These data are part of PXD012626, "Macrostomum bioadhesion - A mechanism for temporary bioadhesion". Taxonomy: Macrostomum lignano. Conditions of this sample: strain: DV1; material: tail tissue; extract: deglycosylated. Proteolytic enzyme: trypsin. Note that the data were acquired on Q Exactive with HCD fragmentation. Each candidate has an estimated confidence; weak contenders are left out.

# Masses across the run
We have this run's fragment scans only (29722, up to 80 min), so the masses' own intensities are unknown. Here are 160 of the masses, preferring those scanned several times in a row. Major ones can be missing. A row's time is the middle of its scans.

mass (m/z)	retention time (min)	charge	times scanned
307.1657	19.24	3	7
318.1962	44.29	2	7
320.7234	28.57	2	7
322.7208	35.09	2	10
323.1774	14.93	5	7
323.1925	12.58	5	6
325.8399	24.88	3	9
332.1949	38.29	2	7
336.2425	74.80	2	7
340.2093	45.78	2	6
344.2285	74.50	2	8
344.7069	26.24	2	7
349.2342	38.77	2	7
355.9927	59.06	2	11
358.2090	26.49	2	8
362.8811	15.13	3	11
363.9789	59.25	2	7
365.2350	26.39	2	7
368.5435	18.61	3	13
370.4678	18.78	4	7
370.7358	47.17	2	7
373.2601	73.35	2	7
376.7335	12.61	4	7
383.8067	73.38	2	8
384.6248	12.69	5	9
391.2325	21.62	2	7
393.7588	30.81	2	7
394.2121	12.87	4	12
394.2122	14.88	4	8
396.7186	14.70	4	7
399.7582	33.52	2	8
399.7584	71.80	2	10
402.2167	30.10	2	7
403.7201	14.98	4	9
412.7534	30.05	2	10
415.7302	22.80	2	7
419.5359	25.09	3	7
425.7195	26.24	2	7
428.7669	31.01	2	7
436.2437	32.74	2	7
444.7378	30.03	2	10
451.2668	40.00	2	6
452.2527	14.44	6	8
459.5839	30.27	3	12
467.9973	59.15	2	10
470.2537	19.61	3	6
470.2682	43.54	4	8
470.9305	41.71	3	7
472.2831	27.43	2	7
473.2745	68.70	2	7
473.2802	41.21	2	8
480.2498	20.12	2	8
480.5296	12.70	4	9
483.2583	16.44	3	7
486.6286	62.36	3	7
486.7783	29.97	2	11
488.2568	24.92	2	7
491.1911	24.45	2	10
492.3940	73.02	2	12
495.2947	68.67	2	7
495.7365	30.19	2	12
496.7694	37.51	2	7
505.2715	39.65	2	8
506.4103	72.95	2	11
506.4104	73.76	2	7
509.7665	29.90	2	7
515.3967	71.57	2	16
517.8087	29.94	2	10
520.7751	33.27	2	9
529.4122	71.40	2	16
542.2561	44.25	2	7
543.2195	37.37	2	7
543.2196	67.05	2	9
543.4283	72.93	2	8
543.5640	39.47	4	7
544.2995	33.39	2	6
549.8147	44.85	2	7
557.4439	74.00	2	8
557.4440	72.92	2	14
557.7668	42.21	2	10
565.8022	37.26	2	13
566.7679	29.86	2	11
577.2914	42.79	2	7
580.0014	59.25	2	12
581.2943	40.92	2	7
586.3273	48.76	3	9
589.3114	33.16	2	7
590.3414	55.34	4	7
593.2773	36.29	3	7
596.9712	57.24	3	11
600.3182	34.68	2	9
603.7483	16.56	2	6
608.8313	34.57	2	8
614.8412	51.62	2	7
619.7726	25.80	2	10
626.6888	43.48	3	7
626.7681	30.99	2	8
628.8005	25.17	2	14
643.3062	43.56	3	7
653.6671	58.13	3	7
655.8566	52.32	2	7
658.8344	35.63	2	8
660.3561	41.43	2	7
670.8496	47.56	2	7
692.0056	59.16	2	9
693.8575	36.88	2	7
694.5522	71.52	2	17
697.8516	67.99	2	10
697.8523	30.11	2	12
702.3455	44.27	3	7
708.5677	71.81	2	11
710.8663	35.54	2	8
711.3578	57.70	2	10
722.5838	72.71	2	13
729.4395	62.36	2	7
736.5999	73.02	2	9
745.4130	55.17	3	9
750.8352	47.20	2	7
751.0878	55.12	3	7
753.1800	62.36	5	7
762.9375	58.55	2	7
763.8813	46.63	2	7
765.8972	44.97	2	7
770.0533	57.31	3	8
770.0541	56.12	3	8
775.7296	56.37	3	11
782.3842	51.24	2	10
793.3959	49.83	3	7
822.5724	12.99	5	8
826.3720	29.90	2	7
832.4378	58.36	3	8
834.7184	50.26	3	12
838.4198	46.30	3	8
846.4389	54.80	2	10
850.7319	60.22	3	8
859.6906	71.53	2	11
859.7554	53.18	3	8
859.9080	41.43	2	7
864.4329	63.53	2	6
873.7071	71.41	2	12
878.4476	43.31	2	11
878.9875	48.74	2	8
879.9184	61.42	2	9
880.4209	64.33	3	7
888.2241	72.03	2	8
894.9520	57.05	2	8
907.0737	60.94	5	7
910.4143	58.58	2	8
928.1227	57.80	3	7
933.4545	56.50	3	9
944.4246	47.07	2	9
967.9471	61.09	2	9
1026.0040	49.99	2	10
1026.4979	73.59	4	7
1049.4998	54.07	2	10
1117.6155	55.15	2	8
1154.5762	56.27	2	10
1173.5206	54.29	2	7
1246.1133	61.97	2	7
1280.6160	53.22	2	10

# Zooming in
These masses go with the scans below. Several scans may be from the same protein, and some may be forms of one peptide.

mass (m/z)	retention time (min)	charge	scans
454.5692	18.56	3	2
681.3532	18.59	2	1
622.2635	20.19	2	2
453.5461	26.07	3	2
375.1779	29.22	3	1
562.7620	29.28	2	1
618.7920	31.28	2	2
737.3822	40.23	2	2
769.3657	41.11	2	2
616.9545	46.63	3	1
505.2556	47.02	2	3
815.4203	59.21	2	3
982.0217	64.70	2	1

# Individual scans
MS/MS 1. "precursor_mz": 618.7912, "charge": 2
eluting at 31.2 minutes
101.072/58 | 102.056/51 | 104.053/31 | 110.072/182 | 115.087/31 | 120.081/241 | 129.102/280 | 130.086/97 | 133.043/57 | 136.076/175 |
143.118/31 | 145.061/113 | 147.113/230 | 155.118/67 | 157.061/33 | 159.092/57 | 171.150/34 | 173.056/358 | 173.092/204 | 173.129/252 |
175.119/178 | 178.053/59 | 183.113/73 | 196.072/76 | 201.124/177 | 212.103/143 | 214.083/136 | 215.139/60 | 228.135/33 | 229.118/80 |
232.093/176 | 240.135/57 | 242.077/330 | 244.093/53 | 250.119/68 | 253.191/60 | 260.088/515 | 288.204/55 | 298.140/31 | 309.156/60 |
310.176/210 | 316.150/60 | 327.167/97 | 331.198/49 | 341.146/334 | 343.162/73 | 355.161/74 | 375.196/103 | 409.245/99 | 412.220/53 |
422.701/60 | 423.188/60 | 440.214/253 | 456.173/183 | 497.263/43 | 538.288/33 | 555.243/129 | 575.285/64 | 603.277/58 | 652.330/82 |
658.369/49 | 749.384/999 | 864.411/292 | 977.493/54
Peak identities: 102.056 immonium E, 129.102 y1-H2O, 130.086 y1-NH3, 136.076 immonium Y, 145.061 a2, 147.113 y1, 173.056 b2, 173.129 internal-SL-CO, 183.113 internal-SL-H2O, 201.124 internal-SL, 212.103 internal-PN, 229.118 internal-LD, 232.093 a3, 242.077 b3-H2O, 244.093 internal-NE, 260.088 b3, 298.140 internal-SLD-H2O, 310.176 y2, 316.150 internal-SLD, 341.146 internal-PNE, 343.162 internal-NEV, 355.161 b4-H2O, 375.196 y6 2+, 409.245 y3, 440.214 internal-LDPN, 456.173 internal-DPNE, 538.288 y4, 603.277 internal-PNEVY, 652.330 y5, 749.384 y6, 864.411 y7, 977.493 y8
Likeliest peptide: DGSLDPNEVYK
Assignment confidence: 99%
Lower-ranked matches: nothing close

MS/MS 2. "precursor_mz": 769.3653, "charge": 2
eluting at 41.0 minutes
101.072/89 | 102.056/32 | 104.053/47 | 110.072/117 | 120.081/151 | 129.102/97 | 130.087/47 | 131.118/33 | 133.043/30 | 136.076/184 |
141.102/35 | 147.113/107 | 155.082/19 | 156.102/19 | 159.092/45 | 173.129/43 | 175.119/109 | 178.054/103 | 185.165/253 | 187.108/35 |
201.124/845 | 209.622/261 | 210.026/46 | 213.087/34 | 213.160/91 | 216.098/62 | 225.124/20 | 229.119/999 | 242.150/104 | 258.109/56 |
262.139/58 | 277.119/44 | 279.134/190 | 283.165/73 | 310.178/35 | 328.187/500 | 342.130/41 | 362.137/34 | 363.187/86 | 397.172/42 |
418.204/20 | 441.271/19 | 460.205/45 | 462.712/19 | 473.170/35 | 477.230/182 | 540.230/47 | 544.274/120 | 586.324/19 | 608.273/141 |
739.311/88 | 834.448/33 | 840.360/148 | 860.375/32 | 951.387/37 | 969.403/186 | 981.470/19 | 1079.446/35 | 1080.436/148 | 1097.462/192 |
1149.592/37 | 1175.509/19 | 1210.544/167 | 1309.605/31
Peak identities: 101.072 immonium Q, 102.056 immonium E, 104.053 immonium M, 129.102 y1-H2O, 130.087 y1-NH3, 147.113 y1, 185.165 internal-IV-CO, 201.124 a2, 213.160 internal-IV, 216.098 internal-NT, 229.119 b2, 242.150 internal-IQ, 258.109 internal-QE, 262.139 y2, 310.178 b3-H2O, 328.187 b3, 362.137 internal-ETM, 363.187 y3, 441.271 b4, 460.205 y4-NH3, 477.230 y4, 540.230 y9-H2O 2+, 608.273 y5, 739.311 y6, 840.360 y7, 951.387 y8-H2O, 969.403 y8, 1079.446 y9-H2O, 1080.436 y9-NH3, 1097.462 y9, 1210.544 y10, 1309.605 y11
Likeliest peptide: DIVIQETMMNTDK
Assignment confidence: 99%
Lower-ranked matches: nothing close

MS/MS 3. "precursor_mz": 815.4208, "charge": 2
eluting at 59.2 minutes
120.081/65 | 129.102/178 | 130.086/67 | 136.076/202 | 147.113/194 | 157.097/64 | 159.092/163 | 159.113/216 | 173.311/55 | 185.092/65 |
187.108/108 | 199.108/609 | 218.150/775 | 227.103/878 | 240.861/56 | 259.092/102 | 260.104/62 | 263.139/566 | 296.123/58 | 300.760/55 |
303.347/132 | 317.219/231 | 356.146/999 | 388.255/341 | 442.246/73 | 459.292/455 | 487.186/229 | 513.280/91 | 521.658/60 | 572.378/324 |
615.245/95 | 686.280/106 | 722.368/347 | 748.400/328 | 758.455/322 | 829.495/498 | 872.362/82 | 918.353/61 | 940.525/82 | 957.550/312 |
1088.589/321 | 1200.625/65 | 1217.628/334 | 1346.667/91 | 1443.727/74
Peak identities: 129.102 y1-H2O, 130.086 y1-NH3, 147.113 y1, 157.097 internal-SP-CO, 159.092 immonium W, 159.113 a2, 185.092 internal-SP, 187.108 b2, 199.108 internal-PE-CO, 218.150 y2, 227.103 internal-PE, 259.092 internal-EE, 260.104 internal-MQ, 317.219 y3, 356.146 internal-PEE, 388.255 y4, 442.246 internal-AWLA, 459.292 y5, 487.186 internal-PEEM, 572.378 y6, 615.245 internal-PEEMQ, 686.280 internal-PEEMQA, 722.368 y13 2+, 758.455 y7, 829.495 y8, 940.525 y9-NH3, 957.550 y9, 1088.589 y10, 1217.628 y11, 1346.667 y12, 1443.727 y13
Likeliest peptide: VSPEEMQAWLAAVAK
Assignment confidence: 99%
Lower-ranked matches: nothing close

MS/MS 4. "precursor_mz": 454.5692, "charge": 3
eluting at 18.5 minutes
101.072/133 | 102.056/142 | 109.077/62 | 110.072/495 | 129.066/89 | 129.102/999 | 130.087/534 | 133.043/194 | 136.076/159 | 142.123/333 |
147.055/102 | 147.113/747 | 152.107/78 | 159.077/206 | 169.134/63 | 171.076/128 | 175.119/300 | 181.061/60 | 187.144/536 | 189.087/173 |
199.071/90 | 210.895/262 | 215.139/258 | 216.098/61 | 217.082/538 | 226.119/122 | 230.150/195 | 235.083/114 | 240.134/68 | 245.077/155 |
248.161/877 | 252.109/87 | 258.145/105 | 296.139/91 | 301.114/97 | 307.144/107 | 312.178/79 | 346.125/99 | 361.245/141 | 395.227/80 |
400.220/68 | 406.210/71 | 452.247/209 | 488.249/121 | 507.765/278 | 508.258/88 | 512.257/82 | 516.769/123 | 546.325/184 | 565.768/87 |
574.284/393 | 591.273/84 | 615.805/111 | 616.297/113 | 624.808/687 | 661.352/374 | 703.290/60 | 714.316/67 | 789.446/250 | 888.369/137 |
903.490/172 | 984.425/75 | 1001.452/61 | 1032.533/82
Peak identities: 102.056 immonium E, 129.102 y1-H2O, 130.087 y1-NH3, 147.113 y1, 187.144 a2, 189.087 internal-TD-CO, 199.071 internal-TD-H2O, 215.139 b2, 217.082 internal-TD, 230.150 y2-H2O, 245.077 internal-DE, 248.161 y2, 301.114 internal-DNA, 346.125 internal-TDE, 361.245 y3, 395.227 y7 2+, 400.220 internal-NALT, 452.247 y8 2+, 507.765 y9-H2O 2+, 508.258 y9-NH3 2+, 516.769 y9 2+, 546.325 y5, 565.768 y10-NH3 2+, 574.284 y10 2+, 615.805 y11-H2O 2+, 616.297 y11-NH3 2+, 624.808 y11 2+, 661.352 y6, 789.446 y7, 903.490 y8, 984.425 b9-NH3, 1001.452 b9, 1032.533 y9
Likeliest peptide: ITDENKDNALTK
Assignment confidence: 99%
Lower-ranked matches: nothing close

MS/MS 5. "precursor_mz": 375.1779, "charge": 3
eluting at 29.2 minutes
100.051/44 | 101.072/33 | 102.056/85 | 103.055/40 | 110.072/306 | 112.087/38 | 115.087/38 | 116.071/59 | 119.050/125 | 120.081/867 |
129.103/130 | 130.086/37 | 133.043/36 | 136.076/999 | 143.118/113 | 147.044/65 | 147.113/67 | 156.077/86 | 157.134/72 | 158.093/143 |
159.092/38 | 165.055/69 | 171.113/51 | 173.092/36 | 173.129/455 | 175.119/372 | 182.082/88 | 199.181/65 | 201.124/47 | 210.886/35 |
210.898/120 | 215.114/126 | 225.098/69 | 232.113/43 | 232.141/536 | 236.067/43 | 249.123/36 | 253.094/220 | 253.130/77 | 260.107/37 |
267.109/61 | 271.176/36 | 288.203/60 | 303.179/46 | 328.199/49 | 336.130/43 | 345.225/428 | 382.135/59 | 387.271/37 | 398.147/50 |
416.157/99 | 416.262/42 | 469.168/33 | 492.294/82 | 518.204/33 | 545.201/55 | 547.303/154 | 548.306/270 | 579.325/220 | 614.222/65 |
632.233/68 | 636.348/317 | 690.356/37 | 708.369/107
Peak identities: 102.056 immonium E, 110.072 immonium H, 112.087 immonium R-NH3, 120.081 immonium F, 136.076 immonium Y, 143.118 internal-LG-CO, 158.093 y1-NH3, 171.113 internal-LG, 175.119 y1, 215.114 y2-NH3, 225.098 internal-DH-CO, 232.141 y2, 253.094 internal-DH, 267.109 internal-HE, 328.199 y3-NH3, 345.225 y3, 382.135 internal-DHE, 398.147 b3-H2O, 416.157 b3, 469.168 internal-DHES, 492.294 y4, 545.201 b4, 579.325 y5, 614.222 b5-H2O, 632.233 b5, 690.356 y6-H2O, 708.369 y6
Likeliest peptide: YDHESFLGR
Assignment confidence: 99%
Lower-ranked matches: nothing close

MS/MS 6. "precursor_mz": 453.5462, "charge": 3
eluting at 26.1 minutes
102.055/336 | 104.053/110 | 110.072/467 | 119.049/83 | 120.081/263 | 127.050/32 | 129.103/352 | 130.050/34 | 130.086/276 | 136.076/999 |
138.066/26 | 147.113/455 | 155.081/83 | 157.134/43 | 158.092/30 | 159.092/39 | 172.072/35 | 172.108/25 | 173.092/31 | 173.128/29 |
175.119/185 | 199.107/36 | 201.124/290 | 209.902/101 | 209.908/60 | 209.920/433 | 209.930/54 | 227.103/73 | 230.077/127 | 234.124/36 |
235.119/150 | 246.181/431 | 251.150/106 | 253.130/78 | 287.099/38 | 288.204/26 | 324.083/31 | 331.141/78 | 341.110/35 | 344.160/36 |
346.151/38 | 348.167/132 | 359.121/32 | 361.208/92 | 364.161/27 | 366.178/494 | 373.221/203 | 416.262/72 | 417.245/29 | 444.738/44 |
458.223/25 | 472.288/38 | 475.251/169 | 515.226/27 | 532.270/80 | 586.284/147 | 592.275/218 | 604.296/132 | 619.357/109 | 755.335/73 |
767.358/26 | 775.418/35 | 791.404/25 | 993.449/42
Peak identities: 102.055 immonium E, 110.072 immonium H, 129.103 y1-H2O, 130.086 y1-NH3, 136.076 immonium Y, 147.113 y1, 199.107 internal-PE-CO, 201.124 a2, 227.103 internal-PE, 230.077 internal-ND, 235.119 internal-HP, 246.181 y2, 251.150 internal-LH, 341.110 internal-END-H2O, 346.151 internal-HPE-H2O, 348.167 b3-H2O, 359.121 internal-END, 361.208 y3, 364.161 internal-HPE, 366.178 b3, 458.223 y4-NH3, 475.251 y4, 586.284 y5-H2O, 592.275 b5, 604.296 y5, 755.335 b6, 767.358 y6, 993.449 y8
Likeliest peptide: DLHPEYENDVK
Assignment confidence: 99%
Lower-ranked matches: nothing close

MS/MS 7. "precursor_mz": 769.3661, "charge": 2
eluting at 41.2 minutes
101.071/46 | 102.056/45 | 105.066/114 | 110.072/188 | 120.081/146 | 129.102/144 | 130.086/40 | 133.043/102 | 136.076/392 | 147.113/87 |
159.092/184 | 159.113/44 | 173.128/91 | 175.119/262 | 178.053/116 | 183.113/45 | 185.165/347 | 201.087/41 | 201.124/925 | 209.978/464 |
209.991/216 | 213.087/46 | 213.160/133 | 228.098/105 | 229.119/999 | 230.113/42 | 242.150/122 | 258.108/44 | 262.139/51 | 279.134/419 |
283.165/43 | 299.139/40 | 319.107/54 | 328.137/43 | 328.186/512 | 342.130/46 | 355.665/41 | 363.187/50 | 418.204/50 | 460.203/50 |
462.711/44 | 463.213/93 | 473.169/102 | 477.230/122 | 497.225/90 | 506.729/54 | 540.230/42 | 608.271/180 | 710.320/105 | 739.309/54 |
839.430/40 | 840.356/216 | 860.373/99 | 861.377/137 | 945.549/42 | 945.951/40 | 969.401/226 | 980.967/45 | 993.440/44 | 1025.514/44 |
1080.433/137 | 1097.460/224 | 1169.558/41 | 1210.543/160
Same precursor as scan 2 and at about the same time. Recurring here: scan 2's y3, y4, y5, y6, y7, y8, y9 and y10.
Peak identities: 101.071 immonium Q, 102.056 immonium E, 129.102 y1-H2O, 130.086 y1-NH3, 147.113 y1, 185.165 internal-IV-CO, 201.124 a2, 213.160 internal-IV, 229.119 b2, 230.113 internal-QE-CO, 242.150 internal-IQ, 258.108 internal-QE, 262.139 y2, 328.186 b3, 363.187 y3, 460.203 y4-NH3, 477.230 y4, 540.230 y9-H2O 2+, 608.271 y5, 739.309 y6, 840.356 y7, 969.401 y8, 1080.433 y9-NH3, 1097.460 y9, 1210.543 y10
Likeliest peptide: DIVIQETMMNTDK
Assignment confidence: 99%
Lower-ranked matches: nothing close

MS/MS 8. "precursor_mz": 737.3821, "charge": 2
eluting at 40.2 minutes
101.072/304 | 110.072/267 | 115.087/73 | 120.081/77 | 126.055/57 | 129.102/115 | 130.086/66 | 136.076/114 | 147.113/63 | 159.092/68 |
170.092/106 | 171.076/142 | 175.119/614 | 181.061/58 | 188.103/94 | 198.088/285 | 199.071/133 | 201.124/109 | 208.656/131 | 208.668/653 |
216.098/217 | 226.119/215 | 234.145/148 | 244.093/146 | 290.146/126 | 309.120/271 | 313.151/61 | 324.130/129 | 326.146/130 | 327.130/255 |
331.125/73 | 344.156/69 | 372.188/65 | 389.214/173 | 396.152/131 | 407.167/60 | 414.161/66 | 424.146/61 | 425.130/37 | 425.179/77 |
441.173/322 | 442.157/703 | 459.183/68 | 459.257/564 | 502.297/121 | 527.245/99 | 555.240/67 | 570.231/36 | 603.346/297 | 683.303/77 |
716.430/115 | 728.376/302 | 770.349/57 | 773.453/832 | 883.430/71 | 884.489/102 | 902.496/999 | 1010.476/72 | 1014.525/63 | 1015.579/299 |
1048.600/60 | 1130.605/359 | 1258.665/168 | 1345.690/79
Peak identities: 101.072 a1, 175.119 y1, 188.103 a2, 198.088 b2-H2O, 199.071 b2-NH3, 216.098 b2, 244.093 internal-QD, 290.146 y2, 326.146 b3-H2O, 327.130 b3-NH3, 331.125 internal-SQD, 344.156 b3, 372.188 y3-NH3, 389.214 y3, 441.173 b4-H2O, 442.157 b4-NH3, 459.183 b4, 502.297 y4, 555.240 b5-NH3, 603.346 y5, 683.303 b6-H2O, 716.430 y6, 728.376 prec-H2O 2+, 773.453 y7, 884.489 y8-H2O, 902.496 y8, 1015.579 y9, 1130.605 y10, 1258.665 y11, 1345.690 y12
Likeliest peptide: QSQDIEGLTIVDR
Assignment confidence: 99%
Lower-ranked matches: nothing close

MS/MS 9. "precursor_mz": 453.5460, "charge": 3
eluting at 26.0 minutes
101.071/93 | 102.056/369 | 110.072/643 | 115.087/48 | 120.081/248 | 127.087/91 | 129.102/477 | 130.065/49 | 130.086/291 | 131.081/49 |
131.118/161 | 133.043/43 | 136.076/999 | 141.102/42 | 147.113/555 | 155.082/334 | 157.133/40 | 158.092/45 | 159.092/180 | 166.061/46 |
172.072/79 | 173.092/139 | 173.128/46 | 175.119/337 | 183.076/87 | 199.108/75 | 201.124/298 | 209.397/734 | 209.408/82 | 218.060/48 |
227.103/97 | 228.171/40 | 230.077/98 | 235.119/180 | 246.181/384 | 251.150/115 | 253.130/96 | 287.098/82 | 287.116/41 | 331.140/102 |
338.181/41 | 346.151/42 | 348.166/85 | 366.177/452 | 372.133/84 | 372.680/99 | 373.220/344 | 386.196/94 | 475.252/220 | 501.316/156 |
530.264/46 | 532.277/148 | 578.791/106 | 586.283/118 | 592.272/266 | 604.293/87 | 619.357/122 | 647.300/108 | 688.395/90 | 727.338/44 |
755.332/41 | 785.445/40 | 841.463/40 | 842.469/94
The same precursor as scan 6 and at about the same time. Shared peaks include that scan's b3, b5, b6, y1, y2, y4 and y5.
Peak identities: 102.056 immonium E, 110.072 immonium H, 129.102 y1-H2O, 130.086 y1-NH3, 136.076 immonium Y, 147.113 y1, 199.108 internal-PE-CO, 201.124 a2, 227.103 internal-PE, 228.171 y2-H2O, 230.077 internal-ND, 235.119 internal-HP, 246.181 y2, 251.150 internal-LH, 338.181 a3, 348.166 b3-H2O, 366.177 b3, 475.252 y4, 586.283 y5-H2O, 592.272 b5, 604.293 y5, 727.338 a6, 755.332 b6
Likeliest peptide: DLHPEYENDVK
Assignment confidence: 99%
Lower-ranked matches: nothing close

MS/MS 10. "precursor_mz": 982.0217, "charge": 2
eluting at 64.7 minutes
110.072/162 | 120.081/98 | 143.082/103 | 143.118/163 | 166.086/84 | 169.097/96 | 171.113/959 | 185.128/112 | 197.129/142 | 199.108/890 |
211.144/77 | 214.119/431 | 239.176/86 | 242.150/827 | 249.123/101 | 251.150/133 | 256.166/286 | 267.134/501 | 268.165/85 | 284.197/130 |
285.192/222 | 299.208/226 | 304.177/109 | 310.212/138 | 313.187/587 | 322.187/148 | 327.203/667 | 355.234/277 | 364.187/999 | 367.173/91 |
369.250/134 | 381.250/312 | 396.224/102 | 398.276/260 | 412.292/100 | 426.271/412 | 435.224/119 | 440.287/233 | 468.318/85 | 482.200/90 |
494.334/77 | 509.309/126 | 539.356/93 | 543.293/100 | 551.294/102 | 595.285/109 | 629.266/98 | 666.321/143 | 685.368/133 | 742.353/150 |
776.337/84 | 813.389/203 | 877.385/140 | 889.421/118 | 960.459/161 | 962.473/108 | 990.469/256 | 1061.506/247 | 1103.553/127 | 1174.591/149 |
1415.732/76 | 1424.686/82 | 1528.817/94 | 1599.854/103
Peak identities: none made
Likeliest peptide: unidentified

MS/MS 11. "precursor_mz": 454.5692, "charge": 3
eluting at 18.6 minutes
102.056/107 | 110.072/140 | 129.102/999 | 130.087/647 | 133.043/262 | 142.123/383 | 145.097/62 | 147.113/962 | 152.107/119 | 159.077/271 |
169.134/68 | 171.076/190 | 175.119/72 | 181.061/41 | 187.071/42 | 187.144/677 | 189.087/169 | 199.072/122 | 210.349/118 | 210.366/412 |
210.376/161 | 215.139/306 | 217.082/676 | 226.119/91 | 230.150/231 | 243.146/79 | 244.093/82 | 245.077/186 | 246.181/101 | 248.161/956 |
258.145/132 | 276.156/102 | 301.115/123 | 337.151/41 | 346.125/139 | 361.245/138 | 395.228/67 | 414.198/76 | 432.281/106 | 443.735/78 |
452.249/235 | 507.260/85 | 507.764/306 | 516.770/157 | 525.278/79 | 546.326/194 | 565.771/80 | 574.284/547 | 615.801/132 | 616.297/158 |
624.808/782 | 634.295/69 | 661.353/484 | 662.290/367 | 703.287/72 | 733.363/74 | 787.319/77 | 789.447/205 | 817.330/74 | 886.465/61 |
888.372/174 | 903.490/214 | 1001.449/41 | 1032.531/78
The same precursor as scan 4 and at about the same time. Recurring here: that scan's y7, y7 2+, y8, y8 2+, y9, y9 2+, y10 2+ and y11 2+.
Peak identities: 102.056 immonium E, 129.102 y1-H2O, 130.087 y1-NH3, 147.113 y1, 187.144 a2, 189.087 internal-TD-CO, 199.072 internal-TD-H2O, 215.139 b2, 217.082 internal-TD, 230.150 y2-H2O, 243.146 internal-NK, 244.093 internal-EN, 245.077 internal-DE, 248.161 y2, 301.115 internal-DNA, 346.125 internal-TDE, 361.245 y3, 395.228 y7 2+, 414.198 internal-DNAL, 432.281 y4, 443.735 y8-NH3 2+, 452.249 y8 2+, 507.764 y9-H2O 2+, 516.770 y9 2+, 546.326 y5, 565.771 y10-NH3 2+, 574.284 y10 2+, 615.801 y11-H2O 2+, 616.297 y11-NH3 2+, 624.808 y11 2+, 661.353 y6, 789.447 y7, 886.465 y8-NH3, 903.490 y8, 1001.449 b9, 1032.531 y9
Likeliest peptide: ITDENKDNALTK
Assignment confidence: 99%
Lower-ranked matches: nothing close

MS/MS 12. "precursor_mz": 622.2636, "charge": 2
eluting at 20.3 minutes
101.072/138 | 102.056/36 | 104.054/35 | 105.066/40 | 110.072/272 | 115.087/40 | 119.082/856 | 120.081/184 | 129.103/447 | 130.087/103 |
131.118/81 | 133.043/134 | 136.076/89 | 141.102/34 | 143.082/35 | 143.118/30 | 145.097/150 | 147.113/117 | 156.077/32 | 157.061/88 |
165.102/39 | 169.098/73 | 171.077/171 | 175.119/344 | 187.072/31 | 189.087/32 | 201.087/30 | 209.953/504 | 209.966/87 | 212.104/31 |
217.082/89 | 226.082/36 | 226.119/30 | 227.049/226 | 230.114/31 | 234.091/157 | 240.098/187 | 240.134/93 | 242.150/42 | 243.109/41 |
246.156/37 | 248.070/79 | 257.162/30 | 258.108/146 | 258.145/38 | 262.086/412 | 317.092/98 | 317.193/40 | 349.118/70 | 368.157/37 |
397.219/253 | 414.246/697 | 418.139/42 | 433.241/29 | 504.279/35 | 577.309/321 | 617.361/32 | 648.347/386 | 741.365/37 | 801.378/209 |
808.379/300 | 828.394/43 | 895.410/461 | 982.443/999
Peak identities: 115.087 internal-AA-CO, 133.043 immonium C(cam), 136.076 immonium Y, 141.102 internal-PA-CO, 143.082 internal-AA, 169.098 internal-PA, 175.119 y1, 234.091 a2, 240.134 internal-PAA, 246.156 y2, 248.070 internal-C(+57.02)S, 262.086 b2, 317.193 y3, 349.118 b3, 397.219 y4-NH3, 414.246 y4, 418.139 b4-H2O, 577.309 y5, 648.347 y6, 808.379 y7, 895.410 y8, 982.443 y9
Likeliest peptide: TC(+57.02)SSC(+57.02)AYPAAR
Assignment confidence: 99%
Lower-ranked matches: nothing close

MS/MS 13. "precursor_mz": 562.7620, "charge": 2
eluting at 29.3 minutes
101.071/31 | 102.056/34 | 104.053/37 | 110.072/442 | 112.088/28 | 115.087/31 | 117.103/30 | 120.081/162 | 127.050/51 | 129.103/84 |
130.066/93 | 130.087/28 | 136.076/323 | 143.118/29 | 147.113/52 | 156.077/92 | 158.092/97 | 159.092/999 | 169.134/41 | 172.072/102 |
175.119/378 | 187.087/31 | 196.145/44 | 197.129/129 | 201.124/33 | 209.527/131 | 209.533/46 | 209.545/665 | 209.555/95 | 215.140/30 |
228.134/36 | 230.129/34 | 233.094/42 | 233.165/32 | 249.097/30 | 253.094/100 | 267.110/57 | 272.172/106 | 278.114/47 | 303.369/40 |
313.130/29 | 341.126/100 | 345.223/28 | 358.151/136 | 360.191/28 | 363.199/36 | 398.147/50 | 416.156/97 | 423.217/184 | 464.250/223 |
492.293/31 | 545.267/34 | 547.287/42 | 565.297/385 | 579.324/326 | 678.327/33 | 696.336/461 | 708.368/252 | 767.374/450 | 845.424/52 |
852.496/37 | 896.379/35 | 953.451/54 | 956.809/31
Peak identities: 102.056 immonium E, 110.072 immonium H, 112.088 immonium R-NH3, 120.081 immonium F, 136.076 immonium Y, 158.092 y1-NH3, 175.119 y1, 345.223 y3, 398.147 b3-H2O, 416.156 b3, 423.217 y7 2+, 492.293 y4, 579.324 y5, 708.368 y6, 845.424 y7
Likeliest peptide: YDHESFLGR as its M+1 isotope
Assignment confidence: 99%
Lower-ranked matches: nothing close

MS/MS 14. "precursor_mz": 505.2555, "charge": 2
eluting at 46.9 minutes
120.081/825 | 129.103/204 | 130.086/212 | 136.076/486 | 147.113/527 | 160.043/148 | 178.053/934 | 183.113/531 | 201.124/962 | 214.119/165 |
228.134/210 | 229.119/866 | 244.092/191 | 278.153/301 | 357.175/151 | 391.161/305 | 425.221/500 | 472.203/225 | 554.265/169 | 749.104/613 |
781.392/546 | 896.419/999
Peak identities: 120.081 immonium F, 129.103 y1-H2O, 130.086 y1-NH3, 147.113 y1, 201.124 a2, 228.134 internal-LN, 229.119 b2, 244.092 internal-NE, 278.153 y2, 357.175 internal-LNE, 391.161 internal-NEF, 425.221 y3, 472.203 internal-DLNE, 554.265 y4, 781.392 y6, 896.419 y7
Likeliest peptide: IDLNEFMK
Assignment confidence: 99%
Lower-ranked matches: nothing close

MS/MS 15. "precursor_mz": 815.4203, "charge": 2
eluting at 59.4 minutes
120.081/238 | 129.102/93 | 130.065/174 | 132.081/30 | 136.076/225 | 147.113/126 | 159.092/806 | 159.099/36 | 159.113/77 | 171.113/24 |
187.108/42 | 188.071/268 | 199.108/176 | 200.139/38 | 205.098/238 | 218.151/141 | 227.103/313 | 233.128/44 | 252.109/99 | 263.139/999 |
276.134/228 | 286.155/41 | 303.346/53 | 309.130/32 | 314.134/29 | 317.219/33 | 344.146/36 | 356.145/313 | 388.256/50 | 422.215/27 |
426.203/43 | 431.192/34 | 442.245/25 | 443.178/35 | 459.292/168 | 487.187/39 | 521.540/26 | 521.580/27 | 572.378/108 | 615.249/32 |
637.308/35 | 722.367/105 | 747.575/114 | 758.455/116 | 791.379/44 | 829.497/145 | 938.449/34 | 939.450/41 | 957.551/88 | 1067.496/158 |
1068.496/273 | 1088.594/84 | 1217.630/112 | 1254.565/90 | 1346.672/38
The same precursor as scan 3 and at about the same time. The peaks in common include that scan's y6, y7, y8, y9, y10, y11, y12 and y13 2+.
Peak identities: 129.102 y1-H2O, 147.113 y1, 159.092 immonium W, 159.113 a2, 187.108 b2, 200.139 y2-H2O, 218.151 y2, 314.134 internal-SPE, 317.219 y3, 356.145 internal-PEE, 388.256 y4, 442.245 internal-AWLA, 443.178 internal-SPEE, 459.292 y5, 487.187 internal-PEEM, 572.378 y6, 722.367 y13 2+, 758.455 y7, 829.497 y8, 957.551 y9, 1088.594 y10, 1217.630 y11, 1346.672 y12
Likeliest peptide: VSPEEMQAWLAAVAK
Assignment confidence: 99%
Lower-ranked matches: nothing close

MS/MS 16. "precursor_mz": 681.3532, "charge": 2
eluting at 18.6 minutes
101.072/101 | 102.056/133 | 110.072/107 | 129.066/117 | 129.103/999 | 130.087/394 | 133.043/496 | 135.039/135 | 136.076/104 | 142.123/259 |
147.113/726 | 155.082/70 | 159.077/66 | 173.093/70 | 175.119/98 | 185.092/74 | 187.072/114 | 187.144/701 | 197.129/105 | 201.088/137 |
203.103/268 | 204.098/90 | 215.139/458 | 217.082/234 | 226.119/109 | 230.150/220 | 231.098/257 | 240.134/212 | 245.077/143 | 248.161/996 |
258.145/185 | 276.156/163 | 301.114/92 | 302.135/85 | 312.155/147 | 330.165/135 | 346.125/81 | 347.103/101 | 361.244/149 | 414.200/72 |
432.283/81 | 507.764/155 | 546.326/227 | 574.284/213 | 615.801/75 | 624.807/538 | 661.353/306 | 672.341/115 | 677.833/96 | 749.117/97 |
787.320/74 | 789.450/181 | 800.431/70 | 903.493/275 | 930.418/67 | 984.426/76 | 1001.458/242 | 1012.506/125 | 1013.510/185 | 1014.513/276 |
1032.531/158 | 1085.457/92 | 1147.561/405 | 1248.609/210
Same neutral mass as scan 4, in a different charge state and at about the same time. Recurring here: scan 4's y3, y5, y6, y7, y8, y9, y10 2+ and y11 2+.
Peak identities: 102.056 immonium E, 129.103 y1-H2O, 130.087 y1-NH3, 147.113 y1, 187.144 a2, 197.129 b2-H2O, 215.139 b2, 217.082 internal-TD, 230.150 y2-H2O, 245.077 internal-DE, 248.161 y2, 301.114 internal-DNA, 312.155 b3-H2O, 330.165 b3, 346.125 internal-TDE, 361.244 y3, 414.200 internal-DNAL, 432.283 y4, 507.764 y9-H2O 2+, 546.326 y5, 574.284 y10 2+, 615.801 y11-H2O 2+, 624.807 y11 2+, 661.353 y6, 672.341 prec-H2O 2+, 789.450 y7, 903.493 y8, 930.418 b8, 984.426 b9-NH3, 1001.458 b9, 1032.531 y9, 1147.561 y10, 1248.609 y11
Likeliest peptide: ITDENKDNALTK
Assignment confidence: 99%
Lower-ranked matches: nothing close

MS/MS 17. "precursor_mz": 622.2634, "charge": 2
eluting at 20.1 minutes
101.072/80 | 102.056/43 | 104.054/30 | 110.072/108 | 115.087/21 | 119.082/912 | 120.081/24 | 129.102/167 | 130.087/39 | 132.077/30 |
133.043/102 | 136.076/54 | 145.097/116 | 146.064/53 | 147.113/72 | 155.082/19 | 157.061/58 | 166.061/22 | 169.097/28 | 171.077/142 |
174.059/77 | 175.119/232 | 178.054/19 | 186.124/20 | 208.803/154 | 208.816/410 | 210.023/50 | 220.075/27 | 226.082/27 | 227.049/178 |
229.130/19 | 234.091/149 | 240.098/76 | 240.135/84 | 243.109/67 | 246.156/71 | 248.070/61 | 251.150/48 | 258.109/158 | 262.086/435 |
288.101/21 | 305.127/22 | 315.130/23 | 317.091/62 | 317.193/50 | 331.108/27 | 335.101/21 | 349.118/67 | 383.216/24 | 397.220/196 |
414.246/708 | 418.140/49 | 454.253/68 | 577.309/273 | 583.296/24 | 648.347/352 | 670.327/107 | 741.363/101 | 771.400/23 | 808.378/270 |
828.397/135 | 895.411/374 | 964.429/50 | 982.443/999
The same precursor as scan 12 and at about the same time. Recurring here: scan 12's y2, y3, y4, y5, y6, y7, y8 and y9.
Peak identities: 133.043 immonium C(cam), 136.076 immonium Y, 169.097 internal-PA, 175.119 y1, 220.075 internal-C(+57.02)S-CO, 229.130 y2-NH3, 234.091 a2, 240.135 internal-PAA, 246.156 y2, 248.070 internal-C(+57.02)S, 262.086 b2, 317.091 internal-C(+57.02)SS-H2O, 317.193 y3, 331.108 b3-H2O, 335.101 internal-C(+57.02)SS, 349.118 b3, 397.220 y4-NH3, 414.246 y4, 418.140 b4-H2O, 577.309 y5, 648.347 y6, 808.378 y7, 895.411 y8, 964.429 y9-H2O, 982.443 y9
Likeliest peptide: TC(+57.02)SSC(+57.02)AYPAAR
Assignment confidence: 99%
Lower-ranked matches: nothing close

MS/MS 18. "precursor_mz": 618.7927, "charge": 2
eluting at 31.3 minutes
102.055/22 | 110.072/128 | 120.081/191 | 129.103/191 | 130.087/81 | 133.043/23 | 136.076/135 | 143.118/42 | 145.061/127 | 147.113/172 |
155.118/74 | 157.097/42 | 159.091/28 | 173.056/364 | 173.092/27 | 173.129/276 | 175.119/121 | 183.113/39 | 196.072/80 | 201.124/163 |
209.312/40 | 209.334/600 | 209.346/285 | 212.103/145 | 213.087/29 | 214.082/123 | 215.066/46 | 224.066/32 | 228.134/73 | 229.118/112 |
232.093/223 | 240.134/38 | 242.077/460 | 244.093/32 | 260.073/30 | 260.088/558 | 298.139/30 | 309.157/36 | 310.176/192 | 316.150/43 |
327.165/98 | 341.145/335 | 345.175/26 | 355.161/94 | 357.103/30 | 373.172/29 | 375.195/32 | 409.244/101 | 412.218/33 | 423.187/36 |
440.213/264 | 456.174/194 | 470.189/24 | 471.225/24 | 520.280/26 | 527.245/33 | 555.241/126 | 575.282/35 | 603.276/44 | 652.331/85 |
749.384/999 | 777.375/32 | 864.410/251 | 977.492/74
The same precursor as scan 1 and at about the same time. Recurring here: that scan's y1, y2, y3, y5, y6, y6 2+, y7 and y8.
Peak identities: 102.055 immonium E, 129.103 y1-H2O, 130.087 y1-NH3, 136.076 immonium Y, 145.061 a2, 147.113 y1, 173.056 b2, 173.129 internal-SL-CO, 183.113 internal-SL-H2O, 201.124 internal-SL, 212.103 internal-PN, 213.087 internal-DP, 229.118 internal-LD, 232.093 a3, 242.077 b3-H2O, 244.093 internal-NE, 260.088 b3, 298.139 internal-SLD-H2O, 310.176 y2, 316.150 internal-SLD, 341.145 internal-PNE, 345.175 a4, 355.161 b4-H2O, 373.172 b4, 375.195 y6 2+, 409.244 y3, 440.213 internal-LDPN, 456.174 internal-DPNE, 470.189 b5-H2O, 520.280 y4-H2O, 603.276 internal-PNEVY, 652.331 y5, 749.384 y6, 864.410 y7, 977.492 y8
Likeliest peptide: DGSLDPNEVYK
Assignment confidence: 99%
Lower-ranked matches: nothing close

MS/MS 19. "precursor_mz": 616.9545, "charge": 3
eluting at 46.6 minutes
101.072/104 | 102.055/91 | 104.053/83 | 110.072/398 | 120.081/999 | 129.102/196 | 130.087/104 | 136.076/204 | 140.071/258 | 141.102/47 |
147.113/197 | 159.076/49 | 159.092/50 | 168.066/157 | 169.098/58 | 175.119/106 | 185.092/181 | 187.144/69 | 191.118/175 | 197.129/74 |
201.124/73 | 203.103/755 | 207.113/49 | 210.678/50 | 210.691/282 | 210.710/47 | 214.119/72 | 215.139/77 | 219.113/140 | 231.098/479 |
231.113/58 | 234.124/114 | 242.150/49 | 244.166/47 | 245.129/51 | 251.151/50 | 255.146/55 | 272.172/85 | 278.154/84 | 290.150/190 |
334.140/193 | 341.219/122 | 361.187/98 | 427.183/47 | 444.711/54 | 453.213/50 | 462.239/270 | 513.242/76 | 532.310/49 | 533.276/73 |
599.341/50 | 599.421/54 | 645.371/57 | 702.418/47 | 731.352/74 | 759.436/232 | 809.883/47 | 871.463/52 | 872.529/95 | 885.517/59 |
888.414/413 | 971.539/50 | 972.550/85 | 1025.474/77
Peak identities: 102.055 immonium E, 104.053 immonium M, 110.072 immonium H, 120.081 immonium F, 129.102 y1-H2O, 130.087 y1-NH3, 141.102 internal-AP-CO, 147.113 y1, 169.098 internal-AP, 185.092 internal-PS, 191.118 internal-FA-CO, 203.103 a2, 219.113 internal-FA, 231.098 b2, 251.151 internal-LH, 278.154 y2, 334.140 internal-FAD, 427.183 internal-PEEA, 444.711 y8 2+, 462.239 y4, 513.242 y9 2+, 533.276 y5, 809.883 y14 2+, 888.414 y8, 1025.474 y9
Likeliest peptide: TEFADFLHPEEAPSMK
Assignment confidence: 90%
Lower-ranked matches: nothing close

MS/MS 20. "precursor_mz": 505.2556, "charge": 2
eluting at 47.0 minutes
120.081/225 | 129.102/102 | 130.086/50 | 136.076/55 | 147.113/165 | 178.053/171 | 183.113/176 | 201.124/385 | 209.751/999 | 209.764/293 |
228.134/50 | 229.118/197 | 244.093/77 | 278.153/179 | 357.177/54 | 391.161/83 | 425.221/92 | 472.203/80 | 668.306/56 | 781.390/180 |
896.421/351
Same precursor as scan 14 and at about the same time. The peaks in common include that scan's b2, y1, y2, y3, y6 and y7.
Peak identities: 120.081 immonium F, 129.102 y1-H2O, 130.086 y1-NH3, 147.113 y1, 201.124 a2, 228.134 internal-LN, 229.118 b2, 244.093 internal-NE, 278.153 y2, 357.177 internal-LNE, 391.161 internal-NEF, 425.221 y3, 472.203 internal-DLNE, 668.306 y5, 781.390 y6, 896.421 y7
Likeliest peptide: IDLNEFMK
Assignment confidence: 99%
Lower-ranked matches: nothing close

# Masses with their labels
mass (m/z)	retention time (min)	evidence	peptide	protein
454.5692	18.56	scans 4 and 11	ITDENKDNALTK	Reticulocalbin-3 (A0A1I8IIN6)
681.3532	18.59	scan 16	ITDENKDNALTK	Reticulocalbin-3 (A0A1I8IIN6)
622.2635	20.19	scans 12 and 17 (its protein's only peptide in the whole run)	TC(+57.02)SSC(+57.02)AYPAAR	alpha-1,2-Mannosidase (A0A1I8HJJ6) (rests on one peptide)
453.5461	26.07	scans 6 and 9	DLHPEYENDVK	Reticulocalbin-3 (A0A1I8IIN6)
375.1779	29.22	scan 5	YDHESFLGR	Reticulocalbin-3 (A0A1I8IIN6)
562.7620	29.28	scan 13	YDHESFLGR as its M+1 isotope	Reticulocalbin-3 (A0A1I8IIN6)
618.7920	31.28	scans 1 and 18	DGSLDPNEVYK	Reticulocalbin-3 (A0A1I8IIN6)
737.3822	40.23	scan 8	QSQDIEGLTIVDR	Neur_chan_LBD domain-containing protein (A0A1I8GYZ1)
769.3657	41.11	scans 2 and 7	DIVIQETMMNTDK	Reticulocalbin-3 (A0A1I8IIN6)
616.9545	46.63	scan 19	TEFADFLHPEEAPSMK	Reticulocalbin-3 (A0A1I8IIN6)
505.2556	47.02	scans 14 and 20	IDLNEFMK	Reticulocalbin-3 (A0A1I8IIN6)
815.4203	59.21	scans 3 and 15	VSPEEMQAWLAAVAK	Reticulocalbin-3 (A0A1I8IIN6)
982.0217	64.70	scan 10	unknown	-

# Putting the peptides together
- Scans 1, 2, 3, 4, 5, 6, 7, 9, 11, 13, 14, 15, 16, 18, 19 and 20: 8 peptides of Reticulocalbin-3 (A0A1I8IIN6). These scans cover residues 107-115, 148-162, 241-269, 275-293, 318-328 and 348-359 of its 386 residues.